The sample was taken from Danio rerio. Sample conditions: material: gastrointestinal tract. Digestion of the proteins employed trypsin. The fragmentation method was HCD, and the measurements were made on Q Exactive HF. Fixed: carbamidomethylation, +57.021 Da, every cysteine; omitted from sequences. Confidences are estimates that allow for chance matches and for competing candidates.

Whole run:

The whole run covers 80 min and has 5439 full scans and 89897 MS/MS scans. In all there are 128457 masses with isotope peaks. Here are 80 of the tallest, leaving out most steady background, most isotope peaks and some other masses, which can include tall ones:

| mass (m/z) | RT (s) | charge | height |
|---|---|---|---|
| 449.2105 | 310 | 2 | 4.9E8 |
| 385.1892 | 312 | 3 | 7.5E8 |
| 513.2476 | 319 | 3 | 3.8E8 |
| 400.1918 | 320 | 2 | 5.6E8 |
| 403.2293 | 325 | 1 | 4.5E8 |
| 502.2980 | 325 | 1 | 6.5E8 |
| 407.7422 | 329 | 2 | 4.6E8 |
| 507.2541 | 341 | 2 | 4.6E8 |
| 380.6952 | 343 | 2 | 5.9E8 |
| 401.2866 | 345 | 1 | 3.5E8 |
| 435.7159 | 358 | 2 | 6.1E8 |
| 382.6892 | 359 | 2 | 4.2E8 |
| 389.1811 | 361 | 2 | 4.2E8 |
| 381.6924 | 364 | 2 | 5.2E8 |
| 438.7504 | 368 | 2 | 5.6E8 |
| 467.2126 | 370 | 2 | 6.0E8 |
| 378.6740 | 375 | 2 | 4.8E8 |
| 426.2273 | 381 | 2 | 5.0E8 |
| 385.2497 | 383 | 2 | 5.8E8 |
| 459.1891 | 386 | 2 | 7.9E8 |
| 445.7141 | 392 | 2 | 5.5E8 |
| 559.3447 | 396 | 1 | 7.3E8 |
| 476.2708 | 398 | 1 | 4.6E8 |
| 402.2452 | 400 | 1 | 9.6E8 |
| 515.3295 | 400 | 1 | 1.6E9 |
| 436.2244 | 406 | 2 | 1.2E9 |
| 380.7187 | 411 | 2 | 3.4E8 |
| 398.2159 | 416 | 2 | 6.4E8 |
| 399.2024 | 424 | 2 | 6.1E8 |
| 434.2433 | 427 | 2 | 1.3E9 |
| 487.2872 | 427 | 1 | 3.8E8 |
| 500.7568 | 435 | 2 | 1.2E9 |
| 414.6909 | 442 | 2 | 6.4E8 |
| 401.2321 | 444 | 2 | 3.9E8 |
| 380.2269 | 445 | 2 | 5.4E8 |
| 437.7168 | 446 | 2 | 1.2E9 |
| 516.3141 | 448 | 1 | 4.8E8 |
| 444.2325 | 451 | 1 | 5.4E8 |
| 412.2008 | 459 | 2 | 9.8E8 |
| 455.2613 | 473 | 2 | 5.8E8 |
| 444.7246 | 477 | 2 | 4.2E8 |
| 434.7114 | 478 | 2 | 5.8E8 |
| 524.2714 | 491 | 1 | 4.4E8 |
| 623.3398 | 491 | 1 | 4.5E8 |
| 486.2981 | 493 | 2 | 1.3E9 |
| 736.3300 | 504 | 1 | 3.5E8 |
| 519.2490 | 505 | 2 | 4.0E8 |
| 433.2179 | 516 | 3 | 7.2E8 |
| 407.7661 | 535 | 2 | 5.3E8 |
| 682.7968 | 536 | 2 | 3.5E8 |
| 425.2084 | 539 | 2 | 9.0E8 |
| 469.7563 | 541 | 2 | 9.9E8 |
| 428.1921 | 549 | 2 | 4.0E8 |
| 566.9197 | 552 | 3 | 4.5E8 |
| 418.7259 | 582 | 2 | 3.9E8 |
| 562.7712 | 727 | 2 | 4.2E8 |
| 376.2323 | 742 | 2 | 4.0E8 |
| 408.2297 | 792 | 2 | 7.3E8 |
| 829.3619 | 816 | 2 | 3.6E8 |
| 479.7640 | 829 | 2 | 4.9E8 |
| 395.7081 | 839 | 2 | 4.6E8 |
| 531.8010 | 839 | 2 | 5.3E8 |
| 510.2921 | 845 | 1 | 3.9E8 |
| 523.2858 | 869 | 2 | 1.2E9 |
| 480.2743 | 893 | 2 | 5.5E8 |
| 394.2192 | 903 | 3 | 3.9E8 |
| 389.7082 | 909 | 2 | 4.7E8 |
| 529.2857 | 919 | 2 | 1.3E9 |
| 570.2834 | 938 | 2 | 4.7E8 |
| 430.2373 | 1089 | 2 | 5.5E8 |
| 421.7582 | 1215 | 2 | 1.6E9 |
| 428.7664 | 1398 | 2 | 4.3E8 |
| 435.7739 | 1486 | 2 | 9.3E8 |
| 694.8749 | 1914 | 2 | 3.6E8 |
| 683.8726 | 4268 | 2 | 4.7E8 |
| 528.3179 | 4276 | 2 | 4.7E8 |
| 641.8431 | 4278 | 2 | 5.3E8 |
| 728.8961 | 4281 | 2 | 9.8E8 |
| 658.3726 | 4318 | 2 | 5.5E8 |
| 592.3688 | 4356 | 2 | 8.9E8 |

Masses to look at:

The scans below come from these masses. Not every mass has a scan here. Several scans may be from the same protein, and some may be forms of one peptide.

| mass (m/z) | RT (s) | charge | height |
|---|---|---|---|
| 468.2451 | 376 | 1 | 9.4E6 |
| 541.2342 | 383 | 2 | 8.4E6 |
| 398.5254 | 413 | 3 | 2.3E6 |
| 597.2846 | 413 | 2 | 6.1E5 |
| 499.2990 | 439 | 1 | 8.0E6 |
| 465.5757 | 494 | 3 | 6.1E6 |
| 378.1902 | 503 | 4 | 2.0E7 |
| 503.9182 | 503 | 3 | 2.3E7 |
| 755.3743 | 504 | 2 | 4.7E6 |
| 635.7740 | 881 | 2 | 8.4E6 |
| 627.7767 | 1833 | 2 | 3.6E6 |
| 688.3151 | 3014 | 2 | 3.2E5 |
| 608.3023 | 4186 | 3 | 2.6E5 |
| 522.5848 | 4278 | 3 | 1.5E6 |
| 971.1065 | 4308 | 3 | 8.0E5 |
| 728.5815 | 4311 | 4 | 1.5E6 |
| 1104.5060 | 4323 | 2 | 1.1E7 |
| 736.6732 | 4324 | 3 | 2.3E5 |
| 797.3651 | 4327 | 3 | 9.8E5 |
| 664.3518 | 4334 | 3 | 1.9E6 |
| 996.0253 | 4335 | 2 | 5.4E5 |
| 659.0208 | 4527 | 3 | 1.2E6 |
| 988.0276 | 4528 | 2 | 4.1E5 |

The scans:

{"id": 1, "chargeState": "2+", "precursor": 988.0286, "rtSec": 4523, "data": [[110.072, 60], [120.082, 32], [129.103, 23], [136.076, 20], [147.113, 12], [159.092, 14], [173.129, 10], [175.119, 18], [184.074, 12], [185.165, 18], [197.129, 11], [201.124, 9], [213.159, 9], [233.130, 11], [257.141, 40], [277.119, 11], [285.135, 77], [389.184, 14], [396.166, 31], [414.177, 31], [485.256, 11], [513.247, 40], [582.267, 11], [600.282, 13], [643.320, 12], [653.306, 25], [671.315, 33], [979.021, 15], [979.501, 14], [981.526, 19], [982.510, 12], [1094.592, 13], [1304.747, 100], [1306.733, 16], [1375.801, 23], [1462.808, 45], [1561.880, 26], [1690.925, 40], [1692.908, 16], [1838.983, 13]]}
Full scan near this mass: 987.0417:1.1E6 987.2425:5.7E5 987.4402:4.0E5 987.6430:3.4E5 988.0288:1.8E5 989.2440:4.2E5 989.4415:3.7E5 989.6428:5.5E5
Suggested sequence: HFEVSAPLIFQTVMISR (prob. 99%)
From: Ester hydrolase C11orf54 homolog (zgc:85789, Q6NWE0)
What each peak is: y11 = 1304.75; b2 = 285.14; H immonium = 110.07; y13 = 1462.81; a2 = 257.14; b4 = 513.25; y15 = 1690.93; b6 = 671.32; F immonium = 120.08; b3 = 414.18; b3-H2O = 396.17; y14 = 1561.88; b6-H2O = 653.31; y12 = 1375.80; y8 = 981.53; y1 = 175.12; parent-H2O++ = 979.02; parent-NH3++ = 979.50; b5 = 600.28; y9 = 1094.59; a6 = 643.32; a4 = 485.26; b5-H2O = 582.27; int. FE = 277.12; int. TV-CO = 173.13; int. TV = 201.12

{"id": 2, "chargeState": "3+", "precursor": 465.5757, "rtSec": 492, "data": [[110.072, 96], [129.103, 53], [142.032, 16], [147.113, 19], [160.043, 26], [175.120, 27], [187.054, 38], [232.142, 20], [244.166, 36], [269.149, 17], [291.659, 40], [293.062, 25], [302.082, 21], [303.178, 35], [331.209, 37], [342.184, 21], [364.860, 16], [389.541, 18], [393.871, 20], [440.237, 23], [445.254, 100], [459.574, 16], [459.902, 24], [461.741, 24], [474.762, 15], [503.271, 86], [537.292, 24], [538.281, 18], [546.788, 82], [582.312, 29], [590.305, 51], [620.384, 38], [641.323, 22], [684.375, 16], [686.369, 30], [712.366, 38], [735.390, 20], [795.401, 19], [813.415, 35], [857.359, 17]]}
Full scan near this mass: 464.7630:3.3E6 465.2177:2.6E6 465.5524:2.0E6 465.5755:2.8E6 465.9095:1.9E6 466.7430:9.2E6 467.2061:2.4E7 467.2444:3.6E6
Suggested sequence: IDRPTETHNVGR (prob. 99%)
From: Ester hydrolase C11orf54 homolog (zgc:85789, Q6NWE0)
What each peak is: y4 = 445.25; H immonium = 110.07; y5++ = 291.66; b6 = 712.37; y3 = 331.21; b7 = 813.42; y5 = 582.31; y1 = 175.12; parent-NH3+++ = 459.90; y11++ = 641.32; y6++ = 342.18; y2 = 232.14; b7-H2O = 795.40; y10+++ = 389.54; parent-H2O+++ = 459.57; a6 = 684.38

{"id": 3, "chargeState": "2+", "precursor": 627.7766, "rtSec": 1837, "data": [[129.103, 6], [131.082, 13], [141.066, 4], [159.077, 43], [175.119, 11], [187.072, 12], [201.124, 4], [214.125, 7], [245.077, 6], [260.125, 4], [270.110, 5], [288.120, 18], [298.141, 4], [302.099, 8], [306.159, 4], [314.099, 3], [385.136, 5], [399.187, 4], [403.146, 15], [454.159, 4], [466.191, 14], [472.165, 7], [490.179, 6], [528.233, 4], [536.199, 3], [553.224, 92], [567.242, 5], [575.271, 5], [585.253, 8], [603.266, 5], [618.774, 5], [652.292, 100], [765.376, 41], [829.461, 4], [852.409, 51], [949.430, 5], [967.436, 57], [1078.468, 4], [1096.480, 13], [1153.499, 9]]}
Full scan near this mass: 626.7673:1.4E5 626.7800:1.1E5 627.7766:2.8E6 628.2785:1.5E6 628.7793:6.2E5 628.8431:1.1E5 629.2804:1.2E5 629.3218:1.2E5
Suggested sequence: TGEDSLVSCMR (prob. 99%)
From: Ester hydrolase C11orf54 homolog (zgc:85789, Q6NWE0)
What each peak is: y5 = 652.29; y4 = 553.22; y8 = 967.44; y7 = 852.41; b2 = 159.08; y6 = 765.38; b3 = 288.12; b4 = 403.15; y3 = 466.19; y9 = 1096.48; a2 = 131.08; int. GE = 187.07; y1 = 175.12; y10 = 1153.50; int. GED = 302.10; b6-H2O = 585.25; b5-H2O = 472.17; int. ED = 245.08; b5 = 490.18; y8-H2O = 949.43; b4-H2O = 385.14; b6 = 603.27; parent-H2O++ = 618.77; a6 = 575.27; b3-H2O = 270.11; a3 = 260.13; int. SL = 201.12; b2-H2O = 141.07; y9-H2O = 1078.47; y2 = 306.16; y4-NH3 = 536.20

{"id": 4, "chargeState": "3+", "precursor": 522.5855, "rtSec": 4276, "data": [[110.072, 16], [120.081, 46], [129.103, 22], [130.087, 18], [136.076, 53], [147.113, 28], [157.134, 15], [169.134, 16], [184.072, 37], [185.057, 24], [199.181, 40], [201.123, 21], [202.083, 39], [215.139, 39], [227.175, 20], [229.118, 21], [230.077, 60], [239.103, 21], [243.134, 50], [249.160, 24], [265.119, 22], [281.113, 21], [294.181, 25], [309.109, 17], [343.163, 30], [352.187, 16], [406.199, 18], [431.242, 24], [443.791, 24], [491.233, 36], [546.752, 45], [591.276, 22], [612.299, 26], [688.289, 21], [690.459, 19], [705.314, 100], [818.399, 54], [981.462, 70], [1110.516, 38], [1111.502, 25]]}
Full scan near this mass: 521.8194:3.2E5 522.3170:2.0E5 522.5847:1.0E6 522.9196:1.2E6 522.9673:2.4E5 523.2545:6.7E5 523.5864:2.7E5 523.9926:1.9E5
Suggested sequence: NDLLEYINCHFK (prob. 99%)
From: Mitochondrial-processing peptidase subunit beta (uqcrc1, Q6PBH6)
What each peak is: y5 = 705.31; y7 = 981.46; b2 = 230.08; y6 = 818.40; Y immonium = 136.08; int. LE = 243.13; F immonium = 120.08; y8-H2O++ = 546.75; int. LL-CO = 199.18; a2 = 202.08; int. LE-CO = 215.14; y8 = 1110.52; y7++ = 491.23; b3 = 343.16; y1 = 147.11; y9++ = 612.30; y2 = 294.18; y3 = 431.24; y4 = 591.28; y1-H2O = 129.10; y5-NH3 = 688.29; int. DL = 229.12; int. DL-CO = 201.12; int. LL = 227.18; y1-NH3 = 130.09; int. LEY = 406.20; H immonium = 110.07

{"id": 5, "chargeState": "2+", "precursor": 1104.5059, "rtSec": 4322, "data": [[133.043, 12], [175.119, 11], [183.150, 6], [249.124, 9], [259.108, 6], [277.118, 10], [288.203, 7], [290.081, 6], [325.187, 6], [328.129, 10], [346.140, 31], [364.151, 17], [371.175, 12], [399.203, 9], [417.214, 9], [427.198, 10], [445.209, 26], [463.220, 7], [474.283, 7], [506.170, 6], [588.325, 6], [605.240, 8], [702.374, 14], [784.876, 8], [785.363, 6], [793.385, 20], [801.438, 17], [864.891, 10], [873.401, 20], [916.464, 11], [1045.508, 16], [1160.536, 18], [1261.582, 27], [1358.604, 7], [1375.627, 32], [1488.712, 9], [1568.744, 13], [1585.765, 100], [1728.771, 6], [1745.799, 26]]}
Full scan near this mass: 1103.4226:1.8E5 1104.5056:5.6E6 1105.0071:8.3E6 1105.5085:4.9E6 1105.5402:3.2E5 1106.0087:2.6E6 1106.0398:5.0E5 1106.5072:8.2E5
Suggested sequence: EFSVCPLNTDEDVNNWLR (prob. 99%)
From: Ester hydrolase C11orf54 homolog (zgc:85789, Q6NWE0)
What each peak is: y13 = 1585.77; y11 = 1375.63; b3-H2O = 346.14; y10 = 1261.58; y14 = 1745.80; b4-H2O = 445.21; y13++ = 793.39; y14++ = 873.40; y9 = 1160.54; y6 = 801.44; b3 = 364.15; y8 = 1045.51; y5 = 702.37; y13-NH3 = 1568.74; int. CPL = 371.18; C(cam) immonium = 133.04; y7 = 916.46; y1 = 175.12; b2 = 277.12; y14-NH3++ = 864.89; a2 = 249.12; y12 = 1488.71; b5-H2O = 605.24; y13-NH3++ = 784.88; y2 = 288.20; y11-NH3 = 1358.60; b4 = 463.22; y3 = 474.28; y4 = 588.33; y14-NH3 = 1728.77; int. PLN = 325.19; b2-H2O = 259.11

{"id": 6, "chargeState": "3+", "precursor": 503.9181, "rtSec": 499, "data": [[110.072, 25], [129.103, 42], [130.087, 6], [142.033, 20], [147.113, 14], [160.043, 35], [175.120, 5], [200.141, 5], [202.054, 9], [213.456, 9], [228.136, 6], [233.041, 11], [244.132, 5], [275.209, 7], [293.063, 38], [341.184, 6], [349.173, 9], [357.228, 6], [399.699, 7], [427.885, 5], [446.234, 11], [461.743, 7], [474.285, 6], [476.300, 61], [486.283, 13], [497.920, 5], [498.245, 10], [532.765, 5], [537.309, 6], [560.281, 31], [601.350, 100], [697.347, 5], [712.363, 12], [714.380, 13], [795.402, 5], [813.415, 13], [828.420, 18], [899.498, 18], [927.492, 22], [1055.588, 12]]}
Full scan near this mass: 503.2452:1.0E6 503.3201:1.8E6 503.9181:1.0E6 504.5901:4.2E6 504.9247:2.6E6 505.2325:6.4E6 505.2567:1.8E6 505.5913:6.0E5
Relative to scan 2, the neutral mass is about 115.03 Da heavier. Recurring here: that scan's b6 and b7. Shifted by that mass, divided by the ion's charge: scan 2's y3 to 446.23 (y4 here), y4 to 560.28 (y5 here), y5 to 697.35 (y6 here), y5++ to 349.17 (y6++ here), y6++ to 399.70 (y7++ here).
Suggested sequence: IDRPTETHNVGRD (prob. 90%)
From: Ester hydrolase C11orf54 homolog (zgc:85789, Q6NWE0)
What each peak is: y5 = 560.28; H immonium = 110.07; b7 = 813.42; b6 = 712.36; y4 = 446.23; parent-NH3+++ = 498.25; y6++ = 349.17; y7++ = 399.70; a3 = 357.23; b9++ = 532.77; b7-H2O = 795.40; y11+++ = 427.89; y6 = 697.35; parent-H2O+++ = 497.92

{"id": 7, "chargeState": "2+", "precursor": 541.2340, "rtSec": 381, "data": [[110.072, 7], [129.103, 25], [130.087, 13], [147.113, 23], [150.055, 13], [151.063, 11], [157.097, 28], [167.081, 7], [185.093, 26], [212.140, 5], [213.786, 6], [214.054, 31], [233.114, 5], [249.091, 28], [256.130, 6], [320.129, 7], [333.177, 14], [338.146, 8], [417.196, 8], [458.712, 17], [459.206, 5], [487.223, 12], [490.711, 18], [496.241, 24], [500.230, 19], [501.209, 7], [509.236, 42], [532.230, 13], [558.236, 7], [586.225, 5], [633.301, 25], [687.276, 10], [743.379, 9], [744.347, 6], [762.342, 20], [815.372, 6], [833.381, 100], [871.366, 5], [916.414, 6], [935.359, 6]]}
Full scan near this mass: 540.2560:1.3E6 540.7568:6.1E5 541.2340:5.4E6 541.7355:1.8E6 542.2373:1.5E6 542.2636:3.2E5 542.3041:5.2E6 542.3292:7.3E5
Suggested sequence: TM[Oxidation]AEHYGEK (prob. 99%)
From: Ester hydrolase C11orf54 homolog (zgc:85789, Q6NWE0)
What each peak is: y7 = 833.38; parent-CH4SO++ = 509.24; b2 = 249.09; b2-CH4SO = 185.09; y5 = 633.30; y1-H2O = 129.10; y4 = 496.24; y1 = 147.11; y6 = 762.34; y8++ = 490.71; y8-CH4SO++ = 458.71; y3 = 333.18; parent-H2O++ = 532.23; y1-NH3 = 130.09; int. AEH = 338.15; y7++ = 417.20; int. AEHY = 501.21; b3 = 320.13; H immonium = 110.07; a5 = 558.24; b8 = 935.36; y8-CH4SO = 916.41; y7-H2O = 815.37; b3-CH4SO = 256.13; b5 = 586.23; b8-CH4SO = 871.37

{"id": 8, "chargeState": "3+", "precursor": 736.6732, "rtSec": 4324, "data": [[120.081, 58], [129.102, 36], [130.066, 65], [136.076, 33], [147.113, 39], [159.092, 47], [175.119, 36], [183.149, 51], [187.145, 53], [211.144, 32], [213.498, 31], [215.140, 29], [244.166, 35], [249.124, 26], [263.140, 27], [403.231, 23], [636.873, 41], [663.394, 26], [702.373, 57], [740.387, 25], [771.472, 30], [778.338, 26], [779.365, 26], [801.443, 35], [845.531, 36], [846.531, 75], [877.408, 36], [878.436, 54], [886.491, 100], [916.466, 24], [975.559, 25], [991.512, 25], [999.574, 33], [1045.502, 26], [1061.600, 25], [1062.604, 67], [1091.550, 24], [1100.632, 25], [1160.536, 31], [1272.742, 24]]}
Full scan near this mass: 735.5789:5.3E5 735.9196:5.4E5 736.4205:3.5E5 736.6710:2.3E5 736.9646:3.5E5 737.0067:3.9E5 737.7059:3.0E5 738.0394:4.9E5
The same neutral mass as scan 5, in a different charge state and at about the same time. Shared peaks include scan 5's y1, y5, y6, y7, y8 and y9.
Suggested sequence: EFSVCPLNTDEDVNNWLR (prob. 90%)
From: Ester hydrolase C11orf54 homolog (zgc:85789, Q6NWE0)
What each peak is: F immonium = 120.08; y5 = 702.37; W immonium = 159.09; y1 = 175.12; y6 = 801.44; y9 = 1160.54; a2 = 249.12; y8 = 1045.50; y7 = 916.47

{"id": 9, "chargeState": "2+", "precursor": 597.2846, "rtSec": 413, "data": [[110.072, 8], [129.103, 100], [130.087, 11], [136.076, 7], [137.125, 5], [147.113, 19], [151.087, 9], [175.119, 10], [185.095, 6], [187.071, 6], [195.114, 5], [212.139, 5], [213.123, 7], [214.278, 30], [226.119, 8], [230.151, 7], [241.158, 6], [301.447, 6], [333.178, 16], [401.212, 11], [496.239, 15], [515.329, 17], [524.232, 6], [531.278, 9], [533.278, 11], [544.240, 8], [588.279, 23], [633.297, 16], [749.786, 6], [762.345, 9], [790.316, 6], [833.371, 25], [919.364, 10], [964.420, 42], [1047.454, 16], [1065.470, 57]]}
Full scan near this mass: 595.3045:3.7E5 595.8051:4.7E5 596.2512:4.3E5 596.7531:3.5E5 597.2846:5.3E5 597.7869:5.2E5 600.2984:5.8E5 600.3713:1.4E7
Compared with scan 7, this peptide measures about 112.10 Da heavier. Shared peaks include scan 7's y1, y3, y4, y5, y6 and y7. Moved by the same mass: that scan's b8 to 1047.45 (b9 here).
Suggested sequence: KTMAEHYGEK (prob. 99%)
From: Ester hydrolase C11orf54 homolog (zgc:85789, Q6NWE0)
What each peak is: y1-H2O = 129.10; y9 = 1065.47; y8 = 964.42; y7 = 833.37; parent-H2O++ = 588.28; y1 = 147.11; b9 = 1047.45; y3 = 333.18; y5 = 633.30; y4 = 496.24; y1-NH3 = 130.09; y6 = 762.35; b5-NH3 = 544.24; H immonium = 110.07; Y immonium = 136.08; b2 = 230.15; b2-NH3 = 213.12; b9++ = 524.23; int. GE = 187.07; b2-H2O = 212.14

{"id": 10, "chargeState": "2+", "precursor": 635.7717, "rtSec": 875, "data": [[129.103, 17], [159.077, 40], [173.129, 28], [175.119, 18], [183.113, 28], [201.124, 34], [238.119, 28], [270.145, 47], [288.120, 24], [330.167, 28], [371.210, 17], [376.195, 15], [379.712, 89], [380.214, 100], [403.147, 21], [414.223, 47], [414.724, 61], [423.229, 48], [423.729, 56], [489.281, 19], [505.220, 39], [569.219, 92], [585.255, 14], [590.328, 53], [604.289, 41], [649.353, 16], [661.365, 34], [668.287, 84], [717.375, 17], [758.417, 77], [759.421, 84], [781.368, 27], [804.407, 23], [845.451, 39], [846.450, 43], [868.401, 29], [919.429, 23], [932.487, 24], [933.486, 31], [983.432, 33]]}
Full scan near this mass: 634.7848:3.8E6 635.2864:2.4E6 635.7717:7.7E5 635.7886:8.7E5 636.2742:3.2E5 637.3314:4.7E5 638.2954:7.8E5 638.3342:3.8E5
Relative to scan 3, the neutral mass is about 15.99 Da heavier. The peaks in common include that scan's b2, b3, b4 and y1. Shifted by that mass: that scan's y4 to 569.22, y5 to 668.29, y6 to 781.37, y7 to 868.40, y8 to 983.43.
Suggested sequence: TGEDSLVSCM[Oxidation]R (prob. 99%)
From: Ester hydrolase C11orf54 homolog (zgc:85789, Q6NWE0)
What each peak is: y4 = 569.22; y5 = 668.29; y5-CH4SO = 604.29; b2 = 159.08; y4-CH4SO = 505.22; y8 = 983.43; y7 = 868.40; y6 = 781.37; b3 = 288.12; y7-CH4SO = 804.41; y8-CH4SO = 919.43; b4 = 403.15; y1 = 175.12; y6-CH4SO = 717.38; y10++ = 585.26

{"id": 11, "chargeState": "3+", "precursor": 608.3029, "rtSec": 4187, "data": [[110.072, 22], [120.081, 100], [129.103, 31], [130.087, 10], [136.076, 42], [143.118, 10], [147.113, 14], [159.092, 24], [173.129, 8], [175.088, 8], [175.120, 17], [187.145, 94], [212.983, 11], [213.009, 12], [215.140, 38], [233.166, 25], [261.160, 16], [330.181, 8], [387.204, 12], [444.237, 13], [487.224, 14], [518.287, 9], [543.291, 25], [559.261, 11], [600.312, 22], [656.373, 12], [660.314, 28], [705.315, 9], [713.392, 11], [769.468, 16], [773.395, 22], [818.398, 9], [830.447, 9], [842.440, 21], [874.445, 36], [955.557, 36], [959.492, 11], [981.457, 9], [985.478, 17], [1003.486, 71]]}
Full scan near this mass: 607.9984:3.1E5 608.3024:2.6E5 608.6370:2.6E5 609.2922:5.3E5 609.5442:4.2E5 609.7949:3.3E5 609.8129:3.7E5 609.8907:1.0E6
Relative to scan 4, the neutral mass is about 257.15 Da heavier. The peaks in common include that scan's y1, y5, y6 and y7. Shifted by that mass: that scan's b2 to 487.22 (b4 here), b3 to 600.31 (b5 here).
Suggested sequence: TRNDLLEYINCHFK (prob. 99%)
From: Mitochondrial-processing peptidase subunit beta (uqcrc1, Q6PBH6)
What each peak is: F immonium = 120.08; Y immonium = 136.08; y1-H2O = 129.10; b5 = 600.31; H immonium = 110.07; b7 = 842.44; b4 = 487.22; y1 = 147.11; b6 = 713.39; y1-NH3 = 130.09; y5 = 705.32; y6 = 818.40; y7 = 981.46

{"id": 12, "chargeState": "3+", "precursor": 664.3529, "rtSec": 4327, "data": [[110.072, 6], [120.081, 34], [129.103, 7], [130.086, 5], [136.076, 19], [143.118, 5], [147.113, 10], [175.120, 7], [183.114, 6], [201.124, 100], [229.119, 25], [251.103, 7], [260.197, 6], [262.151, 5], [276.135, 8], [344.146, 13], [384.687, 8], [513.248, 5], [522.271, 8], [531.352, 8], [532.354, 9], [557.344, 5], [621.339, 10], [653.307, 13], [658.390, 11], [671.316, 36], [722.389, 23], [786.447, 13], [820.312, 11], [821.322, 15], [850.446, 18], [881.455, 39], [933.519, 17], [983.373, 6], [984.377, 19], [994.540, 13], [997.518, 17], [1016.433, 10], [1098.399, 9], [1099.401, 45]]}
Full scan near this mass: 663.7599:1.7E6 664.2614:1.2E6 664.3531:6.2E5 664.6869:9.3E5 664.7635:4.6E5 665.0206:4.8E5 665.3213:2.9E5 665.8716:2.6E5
Relative to scan 1, this peptide measures about 15.99 Da heavier. The peaks in common include that scan's b4, b6 and y1. Shifted by that mass: scan 1's y8 to 997.52.
Suggested sequence: HFEVSAPLIFQTVM[Oxidation]ISR (prob. 99%)
From: Ester hydrolase C11orf54 homolog (zgc:85789, Q6NWE0)
What each peak is: b8 = 881.46; b6 = 671.32; F immonium = 120.08; y6 = 722.39; y7 = 850.45; y8-CH4SO = 933.52; y8 = 997.52; b9 = 994.54; b6-H2O = 653.31; y7-CH4SO = 786.45; y6-CH4SO = 658.39; y5 = 621.34; b7++ = 384.69; y4 = 522.27; y1 = 175.12; H immonium = 110.07; y2 = 262.15; y5-CH4SO = 557.34; b4 = 513.25

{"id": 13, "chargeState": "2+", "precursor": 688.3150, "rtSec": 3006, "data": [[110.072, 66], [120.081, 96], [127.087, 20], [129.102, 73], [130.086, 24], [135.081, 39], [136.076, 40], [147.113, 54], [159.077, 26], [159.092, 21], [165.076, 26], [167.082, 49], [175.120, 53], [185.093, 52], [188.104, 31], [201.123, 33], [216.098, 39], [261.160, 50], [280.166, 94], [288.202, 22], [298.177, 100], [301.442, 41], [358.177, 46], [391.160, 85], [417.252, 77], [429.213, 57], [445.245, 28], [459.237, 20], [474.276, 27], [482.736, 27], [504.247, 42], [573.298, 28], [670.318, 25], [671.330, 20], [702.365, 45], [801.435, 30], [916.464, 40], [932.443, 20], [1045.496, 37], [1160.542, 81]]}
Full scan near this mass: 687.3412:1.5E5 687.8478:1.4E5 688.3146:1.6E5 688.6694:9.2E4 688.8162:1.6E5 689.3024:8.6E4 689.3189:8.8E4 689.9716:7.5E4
Compared with scan 5, this peptide measures about 832.38 Da lighter. Recurring here: that scan's y1, y2, y3, y5, y6, y7, y8 and y9.
Suggested sequence: NTDEDVNNWLR (prob. 99%)
From: Ester hydrolase C11orf54 homolog (zgc:85789, Q6NWE0)
What each peak is: y9 = 1160.54; y1 = 175.12; y5 = 702.37; y7 = 916.46; b2 = 216.10; y8 = 1045.50; a2 = 188.10; y6 = 801.44; y3 = 474.28; y2 = 288.20; W immonium = 159.09

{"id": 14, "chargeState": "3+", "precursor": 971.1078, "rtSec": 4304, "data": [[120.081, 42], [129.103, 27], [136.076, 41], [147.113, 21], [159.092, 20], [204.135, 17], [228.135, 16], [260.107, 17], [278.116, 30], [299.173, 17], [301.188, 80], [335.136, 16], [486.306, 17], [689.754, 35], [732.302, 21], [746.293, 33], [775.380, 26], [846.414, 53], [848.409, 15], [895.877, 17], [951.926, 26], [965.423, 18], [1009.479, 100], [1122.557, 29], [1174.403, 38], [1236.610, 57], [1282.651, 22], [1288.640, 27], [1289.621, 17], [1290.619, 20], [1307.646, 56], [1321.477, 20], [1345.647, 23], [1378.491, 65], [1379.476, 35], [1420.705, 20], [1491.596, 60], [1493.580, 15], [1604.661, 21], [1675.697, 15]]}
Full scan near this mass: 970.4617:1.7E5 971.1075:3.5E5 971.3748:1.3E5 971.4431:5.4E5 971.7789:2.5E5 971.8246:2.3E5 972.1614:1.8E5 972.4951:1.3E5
Suggested sequence: YSDRFDDCDFGLLANLYACEGKPGK (prob. 99%)
From: Ester hydrolase C11orf54 homolog (zgc:85789, Q6NWE0)
What each peak is: y9 = 1009.48; y3 = 301.19; b11 = 1378.49; b12 = 1491.60; y11 = 1236.61; y12 = 1307.65; y8 = 846.41; F immonium = 120.08; Y immonium = 136.08; b9 = 1174.40; b11++ = 689.75; b12++ = 746.29; y10 = 1122.56; y1-H2O = 129.10; y7 = 775.38; b16++ = 951.93; y1 = 147.11; b13 = 1604.66; b10 = 1321.48; y13 = 1420.71; y12-NH3 = 1290.62; parent-NH3+++ = 965.42; y6-H2O++ = 299.17; y5 = 486.31; y2 = 204.14; y12-H2O = 1289.62; int. NL = 228.14; b14 = 1675.70

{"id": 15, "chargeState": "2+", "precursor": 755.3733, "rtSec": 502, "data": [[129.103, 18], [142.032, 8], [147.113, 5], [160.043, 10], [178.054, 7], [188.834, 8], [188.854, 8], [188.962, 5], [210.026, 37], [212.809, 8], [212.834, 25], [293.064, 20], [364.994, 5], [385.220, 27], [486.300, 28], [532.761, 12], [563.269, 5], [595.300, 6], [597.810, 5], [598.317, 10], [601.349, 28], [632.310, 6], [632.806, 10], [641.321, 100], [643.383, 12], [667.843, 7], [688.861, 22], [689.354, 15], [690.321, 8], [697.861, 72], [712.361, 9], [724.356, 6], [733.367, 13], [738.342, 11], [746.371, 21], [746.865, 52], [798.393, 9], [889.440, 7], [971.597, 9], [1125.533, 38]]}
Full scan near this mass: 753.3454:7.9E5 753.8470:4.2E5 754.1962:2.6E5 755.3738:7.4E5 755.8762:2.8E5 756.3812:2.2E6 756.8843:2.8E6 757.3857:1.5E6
Suggested sequence: IDRPTETHNVGRD (prob. 90%)
From: Ester hydrolase C11orf54 homolog (zgc:85789, Q6NWE0)
What each peak is: y11++ = 641.32; parent-NH3++ = 746.87; y10 = 1125.53; b3 = 385.22; b12++ = 688.86; parent-H2O++ = 746.37; b9++ = 532.76; y11-NH3++ = 632.81; y7 = 798.39; b6 = 712.36; y12-NH3++ = 690.32; y11-H2O++ = 632.31; y10++ = 563.27

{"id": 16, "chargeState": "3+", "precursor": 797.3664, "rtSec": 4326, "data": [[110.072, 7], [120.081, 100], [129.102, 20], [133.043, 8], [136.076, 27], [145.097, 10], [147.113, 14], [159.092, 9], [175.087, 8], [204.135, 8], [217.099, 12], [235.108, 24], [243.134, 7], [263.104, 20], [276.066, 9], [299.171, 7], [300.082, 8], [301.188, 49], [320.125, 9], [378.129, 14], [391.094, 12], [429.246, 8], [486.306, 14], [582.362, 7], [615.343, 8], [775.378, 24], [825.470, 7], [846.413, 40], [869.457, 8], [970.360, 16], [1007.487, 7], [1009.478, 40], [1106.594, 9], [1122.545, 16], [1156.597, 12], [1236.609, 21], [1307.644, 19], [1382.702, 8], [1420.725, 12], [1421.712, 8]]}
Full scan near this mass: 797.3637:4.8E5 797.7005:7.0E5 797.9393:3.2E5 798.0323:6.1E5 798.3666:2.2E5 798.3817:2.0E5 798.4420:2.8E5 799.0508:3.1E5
Relative to scan 14, the neutral mass is about 521.22 Da lighter. Shared peaks include that scan's y3, y5, y7, y8, y9, y11, y12 and y13. Moved by the same mass: scan 14's b12 to 970.36 (b8 here).
Suggested sequence: FDDCDFGLLANLYACEGKPGK (prob. 99%)
From: Ester hydrolase C11orf54 homolog (zgc:85789, Q6NWE0)
What each peak is: F immonium = 120.08; y3 = 301.19; y9 = 1009.48; y8 = 846.41; Y immonium = 136.08; a2 = 235.11; y7 = 775.38; y11 = 1236.61; b2 = 263.10; y1-H2O = 129.10; y12 = 1307.64; b8 = 970.36; y1 = 147.11; b3 = 378.13; y5 = 486.31; int. DDC = 391.09; y13 = 1420.73; int. DFG = 320.13; int. DC = 276.07; C(cam) immonium = 133.04; y2 = 204.14; y16++ = 869.46; y6 = 615.34; y6-H2O++ = 299.17

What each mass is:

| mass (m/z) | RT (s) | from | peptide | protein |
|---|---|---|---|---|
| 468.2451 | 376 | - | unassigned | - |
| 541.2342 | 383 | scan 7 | TM[Oxidation]AEHYGEK | zgc:85789 |
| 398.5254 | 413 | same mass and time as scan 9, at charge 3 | KTMAEHYGEK | zgc:85789 |
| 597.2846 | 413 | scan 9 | KTMAEHYGEK | zgc:85789 |
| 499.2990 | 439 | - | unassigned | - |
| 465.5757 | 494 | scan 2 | IDRPTETHNVGR | zgc:85789 |
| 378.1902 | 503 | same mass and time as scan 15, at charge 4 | IDRPTETHNVGRD | zgc:85789 |
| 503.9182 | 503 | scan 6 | IDRPTETHNVGRD | zgc:85789 |
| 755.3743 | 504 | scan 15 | IDRPTETHNVGRD | zgc:85789 |
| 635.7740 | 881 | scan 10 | TGEDSLVSCM[Oxidation]R | zgc:85789 |
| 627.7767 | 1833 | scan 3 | TGEDSLVSCMR | zgc:85789 |
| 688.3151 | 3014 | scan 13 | NTDEDVNNWLR | zgc:85789 |
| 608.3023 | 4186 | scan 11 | TRNDLLEYINCHFK | uqcrc1 |
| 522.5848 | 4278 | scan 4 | NDLLEYINCHFK | uqcrc1 |
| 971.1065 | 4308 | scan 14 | YSDRFDDCDFGLLANLYACEGKPGK | zgc:85789 |
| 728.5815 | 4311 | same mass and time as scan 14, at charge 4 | YSDRFDDCDFGLLANLYACEGKPGK | zgc:85789 |
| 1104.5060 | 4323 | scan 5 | EFSVCPLNTDEDVNNWLR | zgc:85789 |
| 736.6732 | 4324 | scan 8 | EFSVCPLNTDEDVNNWLR | zgc:85789 |
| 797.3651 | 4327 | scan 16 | FDDCDFGLLANLYACEGKPGK | zgc:85789 |
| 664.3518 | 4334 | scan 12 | HFEVSAPLIFQTVM[Oxidation]ISR | zgc:85789 |
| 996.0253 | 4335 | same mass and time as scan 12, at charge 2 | HFEVSAPLIFQTVM[Oxidation]ISR | zgc:85789 |
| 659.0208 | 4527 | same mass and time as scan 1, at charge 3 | HFEVSAPLIFQTVMISR | zgc:85789 |
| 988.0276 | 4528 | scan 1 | HFEVSAPLIFQTVMISR | zgc:85789 |

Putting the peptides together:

- Scans 1, 2, 3, 5, 6, 7, 8, 9, 10, 12, 13, 14, 15 and 16: 10 peptides of Ester hydrolase C11orf54 homolog (zgc:85789, Q6NWE0). These scans cover residues 149-173, 183-203, 226-260 and 307-319 of its 319 residues.
- Scans 4 and 11: 2 peptides of Mitochondrial-processing peptidase subunit beta (uqcrc1, Q6PBH6). These scans cover residues 206-219 of its 474 residues.